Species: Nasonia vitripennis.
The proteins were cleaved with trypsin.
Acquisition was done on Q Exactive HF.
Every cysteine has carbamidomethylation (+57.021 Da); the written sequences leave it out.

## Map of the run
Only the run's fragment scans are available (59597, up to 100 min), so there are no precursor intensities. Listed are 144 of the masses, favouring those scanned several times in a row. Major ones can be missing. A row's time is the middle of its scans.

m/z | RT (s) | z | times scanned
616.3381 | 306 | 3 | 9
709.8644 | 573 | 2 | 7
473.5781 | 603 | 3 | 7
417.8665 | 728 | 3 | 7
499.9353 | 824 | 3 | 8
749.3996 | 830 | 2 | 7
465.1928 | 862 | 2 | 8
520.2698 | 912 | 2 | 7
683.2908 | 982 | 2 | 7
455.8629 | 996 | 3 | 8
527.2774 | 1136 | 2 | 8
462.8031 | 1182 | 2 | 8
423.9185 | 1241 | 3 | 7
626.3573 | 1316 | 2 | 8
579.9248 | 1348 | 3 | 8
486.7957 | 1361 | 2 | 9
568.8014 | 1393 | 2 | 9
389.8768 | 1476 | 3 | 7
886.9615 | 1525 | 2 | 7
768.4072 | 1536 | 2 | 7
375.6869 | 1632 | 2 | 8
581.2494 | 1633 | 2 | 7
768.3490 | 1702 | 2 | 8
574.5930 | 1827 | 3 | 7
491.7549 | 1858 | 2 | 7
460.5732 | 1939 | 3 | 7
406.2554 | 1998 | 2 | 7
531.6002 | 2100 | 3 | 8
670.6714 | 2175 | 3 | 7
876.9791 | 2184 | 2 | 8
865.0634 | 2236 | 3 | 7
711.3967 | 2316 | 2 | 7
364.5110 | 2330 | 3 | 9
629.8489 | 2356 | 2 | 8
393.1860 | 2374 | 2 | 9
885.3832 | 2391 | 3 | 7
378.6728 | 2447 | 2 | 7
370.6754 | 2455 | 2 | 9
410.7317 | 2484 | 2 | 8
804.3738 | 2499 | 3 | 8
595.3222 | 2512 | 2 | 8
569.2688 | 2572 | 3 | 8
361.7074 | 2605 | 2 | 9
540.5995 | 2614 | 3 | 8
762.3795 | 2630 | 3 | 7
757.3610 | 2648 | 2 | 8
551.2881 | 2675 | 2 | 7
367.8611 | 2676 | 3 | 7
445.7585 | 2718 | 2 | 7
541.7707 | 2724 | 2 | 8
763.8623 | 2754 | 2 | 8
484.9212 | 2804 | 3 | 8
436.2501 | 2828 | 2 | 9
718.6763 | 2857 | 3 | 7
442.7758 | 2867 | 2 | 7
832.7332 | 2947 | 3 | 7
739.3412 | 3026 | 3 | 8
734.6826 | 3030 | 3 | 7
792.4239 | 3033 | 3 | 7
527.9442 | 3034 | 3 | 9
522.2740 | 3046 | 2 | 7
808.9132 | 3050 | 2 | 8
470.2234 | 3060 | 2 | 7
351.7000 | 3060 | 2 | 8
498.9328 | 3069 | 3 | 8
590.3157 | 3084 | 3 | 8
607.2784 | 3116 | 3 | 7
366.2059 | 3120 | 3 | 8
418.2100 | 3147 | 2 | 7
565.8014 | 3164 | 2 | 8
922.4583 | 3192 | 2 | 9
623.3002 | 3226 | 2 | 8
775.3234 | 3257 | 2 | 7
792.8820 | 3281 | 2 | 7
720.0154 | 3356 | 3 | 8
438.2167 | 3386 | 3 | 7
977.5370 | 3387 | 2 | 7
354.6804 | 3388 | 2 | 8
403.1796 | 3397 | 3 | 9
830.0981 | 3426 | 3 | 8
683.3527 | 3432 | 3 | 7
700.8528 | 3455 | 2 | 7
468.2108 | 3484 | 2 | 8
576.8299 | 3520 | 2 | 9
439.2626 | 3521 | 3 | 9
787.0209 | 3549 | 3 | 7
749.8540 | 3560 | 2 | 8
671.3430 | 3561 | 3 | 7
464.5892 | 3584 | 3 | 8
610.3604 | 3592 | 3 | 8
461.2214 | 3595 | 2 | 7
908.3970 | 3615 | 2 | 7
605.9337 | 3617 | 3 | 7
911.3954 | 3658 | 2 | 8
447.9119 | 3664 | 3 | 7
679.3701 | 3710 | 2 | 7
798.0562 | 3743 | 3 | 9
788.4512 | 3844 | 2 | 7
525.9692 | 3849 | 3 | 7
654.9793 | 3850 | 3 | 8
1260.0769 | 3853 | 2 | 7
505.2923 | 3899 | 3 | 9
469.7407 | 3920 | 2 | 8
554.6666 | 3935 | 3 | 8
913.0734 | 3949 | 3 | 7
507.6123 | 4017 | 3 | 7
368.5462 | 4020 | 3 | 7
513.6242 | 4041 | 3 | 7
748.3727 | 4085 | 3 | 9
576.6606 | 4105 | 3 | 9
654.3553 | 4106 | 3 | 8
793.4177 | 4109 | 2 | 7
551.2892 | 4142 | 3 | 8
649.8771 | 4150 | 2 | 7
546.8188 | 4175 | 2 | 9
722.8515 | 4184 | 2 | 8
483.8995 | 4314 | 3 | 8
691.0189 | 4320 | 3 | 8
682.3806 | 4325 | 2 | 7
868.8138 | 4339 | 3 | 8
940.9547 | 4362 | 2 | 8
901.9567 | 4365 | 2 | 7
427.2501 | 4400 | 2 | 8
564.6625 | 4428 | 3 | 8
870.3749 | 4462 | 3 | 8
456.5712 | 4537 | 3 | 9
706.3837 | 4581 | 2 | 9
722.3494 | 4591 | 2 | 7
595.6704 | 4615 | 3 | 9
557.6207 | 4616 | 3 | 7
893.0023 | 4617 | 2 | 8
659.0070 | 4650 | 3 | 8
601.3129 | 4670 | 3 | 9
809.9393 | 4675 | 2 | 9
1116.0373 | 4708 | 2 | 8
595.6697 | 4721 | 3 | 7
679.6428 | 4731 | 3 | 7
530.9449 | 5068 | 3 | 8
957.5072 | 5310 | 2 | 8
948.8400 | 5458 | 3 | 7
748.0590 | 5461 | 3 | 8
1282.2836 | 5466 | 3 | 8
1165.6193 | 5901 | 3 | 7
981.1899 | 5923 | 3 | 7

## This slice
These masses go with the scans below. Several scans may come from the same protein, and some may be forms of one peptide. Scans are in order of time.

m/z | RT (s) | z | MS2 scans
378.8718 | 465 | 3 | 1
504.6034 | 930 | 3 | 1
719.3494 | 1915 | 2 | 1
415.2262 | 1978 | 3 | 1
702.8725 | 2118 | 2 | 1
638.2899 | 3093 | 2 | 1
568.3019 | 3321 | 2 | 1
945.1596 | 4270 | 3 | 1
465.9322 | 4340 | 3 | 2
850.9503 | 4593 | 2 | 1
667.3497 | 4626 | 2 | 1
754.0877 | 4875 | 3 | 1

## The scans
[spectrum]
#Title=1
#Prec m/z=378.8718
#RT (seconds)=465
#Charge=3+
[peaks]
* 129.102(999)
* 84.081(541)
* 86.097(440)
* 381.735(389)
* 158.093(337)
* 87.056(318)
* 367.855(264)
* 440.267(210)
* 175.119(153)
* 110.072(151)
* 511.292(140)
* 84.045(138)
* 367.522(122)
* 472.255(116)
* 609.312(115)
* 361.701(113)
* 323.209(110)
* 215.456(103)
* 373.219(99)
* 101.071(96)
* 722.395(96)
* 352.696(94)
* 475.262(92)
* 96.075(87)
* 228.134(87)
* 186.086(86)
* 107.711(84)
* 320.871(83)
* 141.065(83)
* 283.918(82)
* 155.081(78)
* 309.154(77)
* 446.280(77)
Candidate sequences:
1. NAGAVIHTHSK | 0.90
Protein: Probable methylthioribulose-1-phosphate dehydratase (A0A7M6UC83)
Identified fragments: {"imm K-NH3": 84.081, "imm L/I": 86.097, "a1": 87.056, "imm H": 110.072, "y1-H2O": 129.102, "a2": 158.093, "b2": 186.086, "internal-GAV": 228.134, "y6-H2O^2": 352.696, "y6^2": 361.701, "y4": 472.255, "y9^2": 475.262, "y5": 609.312, "y6": 722.395}

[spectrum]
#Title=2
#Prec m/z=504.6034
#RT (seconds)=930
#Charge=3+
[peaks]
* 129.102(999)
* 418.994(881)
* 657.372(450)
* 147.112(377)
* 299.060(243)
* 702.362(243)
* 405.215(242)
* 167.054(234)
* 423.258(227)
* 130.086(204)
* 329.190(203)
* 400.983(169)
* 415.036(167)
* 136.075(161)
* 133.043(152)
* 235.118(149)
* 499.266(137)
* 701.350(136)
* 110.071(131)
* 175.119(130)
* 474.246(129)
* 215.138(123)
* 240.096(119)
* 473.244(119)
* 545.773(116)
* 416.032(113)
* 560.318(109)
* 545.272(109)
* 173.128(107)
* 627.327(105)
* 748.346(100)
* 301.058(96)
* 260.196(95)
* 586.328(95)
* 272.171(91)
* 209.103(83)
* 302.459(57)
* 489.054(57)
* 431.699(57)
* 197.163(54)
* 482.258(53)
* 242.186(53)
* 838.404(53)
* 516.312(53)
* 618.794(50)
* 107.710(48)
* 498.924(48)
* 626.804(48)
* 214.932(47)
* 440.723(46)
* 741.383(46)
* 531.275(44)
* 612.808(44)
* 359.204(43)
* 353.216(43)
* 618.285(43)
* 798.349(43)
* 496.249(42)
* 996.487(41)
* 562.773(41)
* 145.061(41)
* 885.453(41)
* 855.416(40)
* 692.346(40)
Candidate sequences:
1. KLEQQNNPHYLK | 0.99
Protein: AP-3 complex subunit delta (A0A7M7HCJ8)
Identified fragments: {"imm H": 110.071, "y1-H2O": 129.102, "y1-NH3": 130.086, "imm Y": 136.075, "y1": 147.112, "b2": 242.186, "y2": 260.196, "y5^2": 329.190, "b3-H2O": 353.216, "y3": 423.258, "b4-NH3": 482.258, "prec-NH3^3": 498.924, "b9^2": 545.272, "b9^2 13C": 545.773, "y4": 560.318, "y9-NH3^2": 562.773, "b10-NH3^2": 618.285, "b10^2": 626.804, "y5": 657.372, "y11^2": 692.346, "b6": 741.383, "b7-NH3": 838.404, "y7": 885.453, "y8-NH3": 996.487}
Probable co-eluting peptide: SGCDLNSPR (2+, m/z 503.22): b2 145.061, y1 175.119, y2 272.171, y3 359.204, y4 473.244, y5 586.328, y6 701.350

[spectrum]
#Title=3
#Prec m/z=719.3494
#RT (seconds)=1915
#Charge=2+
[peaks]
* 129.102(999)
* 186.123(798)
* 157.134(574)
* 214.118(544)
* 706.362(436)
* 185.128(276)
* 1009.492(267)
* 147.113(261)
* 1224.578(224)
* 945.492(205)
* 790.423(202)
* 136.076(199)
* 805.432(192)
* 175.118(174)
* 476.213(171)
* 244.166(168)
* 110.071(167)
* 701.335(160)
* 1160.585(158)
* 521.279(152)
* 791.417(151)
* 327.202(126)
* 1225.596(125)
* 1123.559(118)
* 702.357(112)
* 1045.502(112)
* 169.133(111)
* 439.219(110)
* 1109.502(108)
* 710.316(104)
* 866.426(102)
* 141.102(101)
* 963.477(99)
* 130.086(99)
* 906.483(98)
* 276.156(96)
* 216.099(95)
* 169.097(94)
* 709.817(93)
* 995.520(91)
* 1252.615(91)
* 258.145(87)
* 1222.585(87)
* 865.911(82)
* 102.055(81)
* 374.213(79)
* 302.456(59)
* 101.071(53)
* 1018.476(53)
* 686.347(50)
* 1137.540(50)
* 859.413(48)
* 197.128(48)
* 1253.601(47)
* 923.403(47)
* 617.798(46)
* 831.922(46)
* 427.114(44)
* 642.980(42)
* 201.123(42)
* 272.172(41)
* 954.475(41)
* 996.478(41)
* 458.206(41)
Candidate sequences:
1. NVSQGM(+15.99)VGQFQAR | 0.99
Protein: RuvB-like helicase (100122898, A0A7M7H228)
Identified fragments: {"imm Q": 101.071, "y1": 175.118, "a2": 186.123, "b2": 214.118, "y3": 374.213, "y4": 521.279, "y6": 706.362, "y7": 805.432, "y9-CH4SO": 945.492, "y9": 1009.492, "y10": 1137.540, "y11-CH4SO": 1160.585, "y11": 1224.578}

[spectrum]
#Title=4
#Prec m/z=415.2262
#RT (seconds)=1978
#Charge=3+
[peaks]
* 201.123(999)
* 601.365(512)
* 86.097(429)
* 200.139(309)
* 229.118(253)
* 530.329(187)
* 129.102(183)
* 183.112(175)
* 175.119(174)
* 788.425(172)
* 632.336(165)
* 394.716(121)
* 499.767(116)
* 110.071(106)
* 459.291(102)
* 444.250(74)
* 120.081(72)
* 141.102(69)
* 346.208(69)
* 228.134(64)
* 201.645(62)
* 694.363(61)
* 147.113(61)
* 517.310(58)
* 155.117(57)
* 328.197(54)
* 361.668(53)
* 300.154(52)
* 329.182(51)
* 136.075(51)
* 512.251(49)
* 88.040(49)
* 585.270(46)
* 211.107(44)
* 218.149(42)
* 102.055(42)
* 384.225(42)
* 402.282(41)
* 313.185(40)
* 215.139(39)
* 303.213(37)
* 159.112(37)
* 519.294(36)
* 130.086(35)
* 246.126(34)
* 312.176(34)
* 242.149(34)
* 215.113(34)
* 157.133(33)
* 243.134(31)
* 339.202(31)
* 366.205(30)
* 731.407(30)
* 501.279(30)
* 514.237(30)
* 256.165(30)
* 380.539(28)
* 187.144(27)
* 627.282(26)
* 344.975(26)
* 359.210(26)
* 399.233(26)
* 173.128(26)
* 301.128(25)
Candidate sequences:
1. NIEVGVDDVKR | 0.99
Protein: RuvB-like helicase (100122898, A0A7M7H228)
Identified fragments: {"imm L/I": 86.097, "imm D": 88.040, "imm E": 102.055, "y1": 175.119, "a2": 200.139, "y3^2": 201.645, "b2-NH3": 211.107, "b2": 228.134, "internal-VGV": 256.165, "y2": 303.213, "a3": 329.182, "y6^2": 366.205, "y7^2": 394.716, "y3": 402.282, "y8^2": 444.250, "y9-H2O^2": 499.767, "y4": 517.310, "y5": 632.336, "y6": 731.407, "y7": 788.425}

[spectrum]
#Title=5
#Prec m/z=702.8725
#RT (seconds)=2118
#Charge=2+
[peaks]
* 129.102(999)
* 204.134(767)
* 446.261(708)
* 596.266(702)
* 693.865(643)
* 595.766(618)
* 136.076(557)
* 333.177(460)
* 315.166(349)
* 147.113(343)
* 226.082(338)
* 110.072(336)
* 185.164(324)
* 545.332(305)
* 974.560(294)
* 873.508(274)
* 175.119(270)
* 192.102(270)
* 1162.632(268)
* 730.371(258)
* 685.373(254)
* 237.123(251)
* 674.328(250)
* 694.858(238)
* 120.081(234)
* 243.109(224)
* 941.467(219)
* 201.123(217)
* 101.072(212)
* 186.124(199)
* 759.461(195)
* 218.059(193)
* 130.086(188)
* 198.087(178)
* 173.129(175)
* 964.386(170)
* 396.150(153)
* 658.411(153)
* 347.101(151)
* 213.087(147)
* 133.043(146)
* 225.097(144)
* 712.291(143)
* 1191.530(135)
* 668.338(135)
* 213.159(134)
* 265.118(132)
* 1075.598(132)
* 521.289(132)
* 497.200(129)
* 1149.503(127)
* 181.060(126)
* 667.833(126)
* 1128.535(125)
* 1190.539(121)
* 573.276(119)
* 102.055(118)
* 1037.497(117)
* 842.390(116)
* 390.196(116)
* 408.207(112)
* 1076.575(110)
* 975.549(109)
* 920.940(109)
Candidate sequences:
1. QNSTTNTLVIEGK | 0.99
Protein: AP-3 complex subunit delta (A0A7M7HCJ8)
Identified fragments: {"a1": 101.072, "imm E": 102.055, "y1-H2O": 129.102, "y1-NH3": 130.086, "y1": 147.113, "y2-H2O": 186.124, "y2": 204.134, "b2-H2O": 225.097, "b2-NH3": 226.082, "b2": 243.109, "y3-H2O": 315.166, "y3": 333.177, "y4": 446.261, "y5": 545.332, "y6": 658.411, "prec-H2O^2": 693.865, "y7": 759.461, "y8": 873.508, "b9-H2O": 941.467, "y9": 974.560, "y10": 1075.598, "y11": 1162.632}

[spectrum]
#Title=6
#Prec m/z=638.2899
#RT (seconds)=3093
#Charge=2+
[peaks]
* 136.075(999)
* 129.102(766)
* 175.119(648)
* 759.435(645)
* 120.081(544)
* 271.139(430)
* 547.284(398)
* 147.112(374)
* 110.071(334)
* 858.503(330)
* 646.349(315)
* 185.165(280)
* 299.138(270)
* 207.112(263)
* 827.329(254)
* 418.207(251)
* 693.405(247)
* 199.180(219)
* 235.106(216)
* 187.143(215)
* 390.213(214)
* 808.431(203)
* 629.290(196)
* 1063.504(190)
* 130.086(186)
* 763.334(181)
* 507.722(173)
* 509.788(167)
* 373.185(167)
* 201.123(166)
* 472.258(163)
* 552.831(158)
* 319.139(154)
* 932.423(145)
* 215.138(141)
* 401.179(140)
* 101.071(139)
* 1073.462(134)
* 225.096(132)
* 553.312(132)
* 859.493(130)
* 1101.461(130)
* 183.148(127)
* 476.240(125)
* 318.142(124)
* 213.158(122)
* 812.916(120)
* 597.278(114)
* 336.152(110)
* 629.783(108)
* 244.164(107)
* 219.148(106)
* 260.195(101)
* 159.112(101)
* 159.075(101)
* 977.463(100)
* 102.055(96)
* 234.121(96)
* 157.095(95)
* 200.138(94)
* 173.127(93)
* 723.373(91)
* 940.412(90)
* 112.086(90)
Candidate sequences:
1. AYTLFM(+15.99)DENR | 0.99
Protein: RuvB-like helicase (100122898, A0A7M7H228)
Identified fragments: {"imm E": 102.055, "imm R-NH3": 112.086, "imm F": 120.081, "imm Y": 136.075, "y1": 175.119, "a2": 207.112, "b2": 235.106, "b3-H2O": 318.142, "b3": 336.152, "y3-NH3": 401.179, "y6-CH4SO": 763.334, "y6": 827.329, "y7": 940.412, "y8-CH4SO": 977.463}
Probable co-eluting peptide: VGNFVLVANNTK (2+, m/z 638.36): y1 147.112, b2 157.095, b3 271.139, b4 418.207, y4 476.240, y6 646.349, y7 759.435, y8 858.503

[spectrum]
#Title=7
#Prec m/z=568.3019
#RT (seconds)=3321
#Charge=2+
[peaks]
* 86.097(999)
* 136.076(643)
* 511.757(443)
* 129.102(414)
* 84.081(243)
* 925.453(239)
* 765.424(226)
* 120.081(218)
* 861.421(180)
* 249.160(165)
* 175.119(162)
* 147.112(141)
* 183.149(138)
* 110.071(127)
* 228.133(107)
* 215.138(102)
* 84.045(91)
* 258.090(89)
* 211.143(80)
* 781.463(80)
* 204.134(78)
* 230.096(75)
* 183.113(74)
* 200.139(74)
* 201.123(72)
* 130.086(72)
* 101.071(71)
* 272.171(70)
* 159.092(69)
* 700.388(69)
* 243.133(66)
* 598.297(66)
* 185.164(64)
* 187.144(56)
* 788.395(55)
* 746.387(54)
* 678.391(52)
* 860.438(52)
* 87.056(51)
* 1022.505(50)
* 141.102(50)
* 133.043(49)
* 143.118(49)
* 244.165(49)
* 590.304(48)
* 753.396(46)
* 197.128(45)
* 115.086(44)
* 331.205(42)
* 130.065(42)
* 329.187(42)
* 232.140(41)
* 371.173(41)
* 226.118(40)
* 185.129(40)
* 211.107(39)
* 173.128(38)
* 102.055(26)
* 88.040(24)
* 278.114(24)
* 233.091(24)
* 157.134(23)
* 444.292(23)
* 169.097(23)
Candidate sequences:
1. LPCSSFIVGR | 0.99
Protein: AP-3 complex subunit delta (A0A7M7HCJ8)
Identified fragments: {"imm L/I": 86.097, "imm F": 120.081, "imm C(cam)": 133.043, "y1": 175.119, "a2": 183.149, "b2": 211.143, "y2": 232.140, "y3": 331.205, "b3": 371.173, "y4": 444.292, "y9^2": 511.757, "y6": 678.391, "y7": 765.424, "y8": 925.453, "y9": 1022.505}

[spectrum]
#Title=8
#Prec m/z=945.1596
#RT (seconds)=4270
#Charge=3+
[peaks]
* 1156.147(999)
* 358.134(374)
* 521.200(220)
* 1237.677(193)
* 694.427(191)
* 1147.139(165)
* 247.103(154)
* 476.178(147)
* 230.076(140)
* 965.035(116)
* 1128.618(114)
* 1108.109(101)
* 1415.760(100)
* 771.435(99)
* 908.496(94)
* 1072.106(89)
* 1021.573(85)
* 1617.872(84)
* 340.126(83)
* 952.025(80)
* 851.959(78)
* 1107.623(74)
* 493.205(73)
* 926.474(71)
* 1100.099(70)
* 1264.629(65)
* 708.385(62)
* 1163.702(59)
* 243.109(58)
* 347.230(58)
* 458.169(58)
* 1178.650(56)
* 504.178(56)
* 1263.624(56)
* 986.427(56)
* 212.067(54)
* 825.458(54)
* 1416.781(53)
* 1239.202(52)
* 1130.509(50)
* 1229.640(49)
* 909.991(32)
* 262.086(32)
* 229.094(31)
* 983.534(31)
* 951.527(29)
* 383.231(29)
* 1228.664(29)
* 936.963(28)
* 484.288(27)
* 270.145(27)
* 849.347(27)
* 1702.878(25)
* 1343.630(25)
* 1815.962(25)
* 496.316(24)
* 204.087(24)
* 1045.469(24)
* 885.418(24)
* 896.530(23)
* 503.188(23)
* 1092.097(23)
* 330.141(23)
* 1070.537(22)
Candidate sequences: no reliable match
A peptide near this m/z would explain some peaks: DGGQYPATLLLTADHDDRVVPLHSLK (3+, m/z 944.50): b3 230.076, y3 347.230, b4 358.134, y4 484.288, b5 521.200, y6 694.427, y15 1702.878, y16 1815.962

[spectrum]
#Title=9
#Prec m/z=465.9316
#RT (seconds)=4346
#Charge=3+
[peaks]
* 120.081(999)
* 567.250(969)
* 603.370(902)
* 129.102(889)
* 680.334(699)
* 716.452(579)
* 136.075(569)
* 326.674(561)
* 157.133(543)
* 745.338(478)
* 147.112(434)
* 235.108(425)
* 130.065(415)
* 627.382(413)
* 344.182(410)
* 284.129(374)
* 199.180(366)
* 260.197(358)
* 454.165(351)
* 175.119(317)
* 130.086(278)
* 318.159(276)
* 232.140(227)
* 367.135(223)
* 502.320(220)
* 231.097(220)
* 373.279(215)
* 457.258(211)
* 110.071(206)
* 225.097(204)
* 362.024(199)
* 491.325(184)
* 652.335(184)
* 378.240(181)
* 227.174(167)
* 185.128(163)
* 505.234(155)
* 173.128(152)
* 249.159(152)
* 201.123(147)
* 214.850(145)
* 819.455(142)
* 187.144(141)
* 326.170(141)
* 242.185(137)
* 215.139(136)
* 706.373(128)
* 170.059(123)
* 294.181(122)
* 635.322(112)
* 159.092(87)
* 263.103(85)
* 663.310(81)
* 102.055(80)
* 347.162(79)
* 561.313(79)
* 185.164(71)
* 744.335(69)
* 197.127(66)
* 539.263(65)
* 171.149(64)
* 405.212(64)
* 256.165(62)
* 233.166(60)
Candidate sequences:
1. ISHNDILTELLK | 0.99
Protein: AP-3 complex subunit delta (A0A7M7HCJ8)
Identified fragments: {"imm E": 102.055, "imm H": 110.071, "y1-H2O": 129.102, "y1-NH3": 130.086, "y1": 147.112, "a2": 173.128, "y3^2": 187.144, "b2": 201.123, "y2-H2O": 242.185, "y2": 260.197, "b5^2": 284.129, "internal-LTE-H2O": 326.170, "internal-LTE": 344.182, "internal-HND": 367.135, "y3": 373.279, "internal-SHND": 454.165, "y4": 502.320, "b5": 567.250, "y5": 603.370, "a6": 652.335, "b6-NH3": 663.310, "b6": 680.334, "y6": 716.452}

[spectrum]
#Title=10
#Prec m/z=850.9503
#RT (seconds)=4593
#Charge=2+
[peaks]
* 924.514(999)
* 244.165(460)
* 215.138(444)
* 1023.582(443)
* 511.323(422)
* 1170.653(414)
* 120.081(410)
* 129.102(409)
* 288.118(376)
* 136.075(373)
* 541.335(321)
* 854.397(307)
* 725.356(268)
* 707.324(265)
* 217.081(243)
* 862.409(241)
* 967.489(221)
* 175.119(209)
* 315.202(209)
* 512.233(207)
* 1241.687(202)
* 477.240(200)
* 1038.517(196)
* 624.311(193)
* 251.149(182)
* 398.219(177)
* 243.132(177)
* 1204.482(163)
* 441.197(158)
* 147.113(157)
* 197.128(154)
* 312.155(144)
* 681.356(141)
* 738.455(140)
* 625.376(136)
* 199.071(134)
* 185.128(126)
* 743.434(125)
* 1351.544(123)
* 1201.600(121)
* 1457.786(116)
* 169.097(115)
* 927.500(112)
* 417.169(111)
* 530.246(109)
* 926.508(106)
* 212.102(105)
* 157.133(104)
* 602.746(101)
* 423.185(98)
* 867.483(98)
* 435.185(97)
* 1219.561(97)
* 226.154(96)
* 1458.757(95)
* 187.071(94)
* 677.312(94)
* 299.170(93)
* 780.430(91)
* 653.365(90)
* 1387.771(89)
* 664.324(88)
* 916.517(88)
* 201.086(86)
Candidate sequences:
1. EISEAFVGELNPVAPK picked at isotope +1 | 0.99
Protein: AP-3 complex subunit delta (A0A7M7HCJ8)
Identified fragments: {"imm F": 120.081, "y1-H2O": 129.102, "y1": 147.113, "internal-AP": 169.097, "internal-GE": 187.071, "internal-PV": 197.128, "internal-SE-H2O": 199.071, "internal-EA": 201.086, "internal-NP": 212.102, "a2": 215.138, "internal-SE": 217.081, "y2-H2O": 226.154, "b2": 243.132, "y2": 244.165, "internal-SEA": 288.118, "b3-H2O": 312.155, "y3": 315.202, "internal-SEAF": 435.185, "b4-H2O": 441.197, "y5": 511.323, "b5-H2O": 512.233, "b5": 530.246, "b6": 677.312, "y7": 738.455, "y9": 924.514, "y10": 1023.582, "y11": 1170.653, "y12": 1241.687}

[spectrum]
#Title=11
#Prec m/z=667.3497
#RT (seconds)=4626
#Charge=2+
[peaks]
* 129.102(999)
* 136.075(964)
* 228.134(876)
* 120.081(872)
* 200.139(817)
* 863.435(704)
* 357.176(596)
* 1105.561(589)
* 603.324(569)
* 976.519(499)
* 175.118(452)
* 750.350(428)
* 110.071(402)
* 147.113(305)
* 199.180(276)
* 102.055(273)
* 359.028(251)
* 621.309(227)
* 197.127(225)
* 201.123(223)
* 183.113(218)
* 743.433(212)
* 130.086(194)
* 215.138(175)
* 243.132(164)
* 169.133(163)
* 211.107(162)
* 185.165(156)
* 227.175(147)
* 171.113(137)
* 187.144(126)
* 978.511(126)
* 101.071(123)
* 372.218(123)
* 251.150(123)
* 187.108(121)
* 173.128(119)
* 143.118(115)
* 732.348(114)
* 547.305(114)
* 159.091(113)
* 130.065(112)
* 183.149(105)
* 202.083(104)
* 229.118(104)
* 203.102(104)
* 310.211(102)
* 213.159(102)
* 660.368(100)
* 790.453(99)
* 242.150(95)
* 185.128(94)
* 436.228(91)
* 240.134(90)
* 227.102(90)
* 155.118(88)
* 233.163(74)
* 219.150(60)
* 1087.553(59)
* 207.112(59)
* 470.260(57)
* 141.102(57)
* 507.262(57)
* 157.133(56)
Candidate sequences: unknown

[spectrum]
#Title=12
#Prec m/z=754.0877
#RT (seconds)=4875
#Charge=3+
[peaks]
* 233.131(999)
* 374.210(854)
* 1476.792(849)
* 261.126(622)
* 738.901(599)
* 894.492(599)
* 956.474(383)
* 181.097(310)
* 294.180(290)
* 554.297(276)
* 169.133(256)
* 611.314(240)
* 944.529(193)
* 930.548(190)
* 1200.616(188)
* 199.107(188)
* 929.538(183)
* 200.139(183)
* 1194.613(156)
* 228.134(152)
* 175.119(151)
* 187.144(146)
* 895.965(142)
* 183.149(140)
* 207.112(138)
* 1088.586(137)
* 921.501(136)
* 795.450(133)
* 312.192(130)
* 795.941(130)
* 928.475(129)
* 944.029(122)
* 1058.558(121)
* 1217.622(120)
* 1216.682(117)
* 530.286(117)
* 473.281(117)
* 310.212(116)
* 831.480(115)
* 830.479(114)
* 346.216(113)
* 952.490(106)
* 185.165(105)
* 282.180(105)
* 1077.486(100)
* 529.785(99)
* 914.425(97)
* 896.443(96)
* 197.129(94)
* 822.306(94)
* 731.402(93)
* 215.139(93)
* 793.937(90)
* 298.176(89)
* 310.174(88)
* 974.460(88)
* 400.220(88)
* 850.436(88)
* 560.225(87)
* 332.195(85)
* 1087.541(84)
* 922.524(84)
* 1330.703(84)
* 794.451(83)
Candidate sequences:
1. M(+15.99)IIVPTIPYQESELKEILK | 0.90
Protein: RuvB-like helicase (100122898, A0A7M7H228)
Identified fragments: {"internal-PT-H2O": 181.097, "y3^2": 187.144, "b2-CH4SO": 197.129, "internal-PT": 199.107, "internal-TI": 215.139, "a2": 233.131, "b2": 261.126, "internal-PTI-H2O": 294.180, "internal-VPT": 298.176, "b3-CH4SO": 310.212, "internal-PTI": 312.192, "a3": 346.216, "b3": 374.210, "b4": 473.281, "y12^2": 738.901, "y13^2": 795.450, "y15^2": 894.492, "y16^2": 944.029, "y16^2 13C": 944.529, "y10": 1216.682, "y12": 1476.792}

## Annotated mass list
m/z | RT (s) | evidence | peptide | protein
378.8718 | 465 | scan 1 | NAGAVIHTHSK | Probable methylthioribulose-1-phosphate dehydratase (A0A7M6UC83)
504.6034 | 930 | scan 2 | KLEQQNNPHYLK | AP-3 complex subunit delta (A0A7M7HCJ8)
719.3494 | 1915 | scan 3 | NVSQGM(+15.99)VGQFQAR | RuvB-like helicase (A0A7M7H228)
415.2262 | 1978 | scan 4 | NIEVGVDDVKR | RuvB-like helicase (A0A7M7H228)
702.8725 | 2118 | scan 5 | QNSTTNTLVIEGK | AP-3 complex subunit delta (A0A7M7HCJ8)
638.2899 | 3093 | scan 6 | AYTLFM(+15.99)DENR | RuvB-like helicase (A0A7M7H228)
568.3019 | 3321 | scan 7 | LPCSSFIVGR | AP-3 complex subunit delta (A0A7M7HCJ8)
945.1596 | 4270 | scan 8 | not assigned | -
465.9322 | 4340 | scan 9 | ISHNDILTELLK | AP-3 complex subunit delta (A0A7M7HCJ8)
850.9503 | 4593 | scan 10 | EISEAFVGELNPVAPK picked at isotope +1 | AP-3 complex subunit delta (A0A7M7HCJ8)
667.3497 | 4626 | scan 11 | not assigned | -
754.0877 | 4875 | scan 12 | M(+15.99)IIVPTIPYQESELKEILK | RuvB-like helicase (A0A7M7H228)

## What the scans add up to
- Scans 2, 5, 7, 9 and 10: 5 peptides of AP-3 complex subunit delta (A0A7M7HCJ8). These scans cover residues 588-603, 670-681, 1089-1110 and 1169-1181 of its 1200 residues.
- Scans 3, 4, 6 and 12: 4 peptides of RuvB-like helicase (100122898, A0A7M7H228). These scans cover residues 45-57, 358-376 and 422-442 of its 468 residues.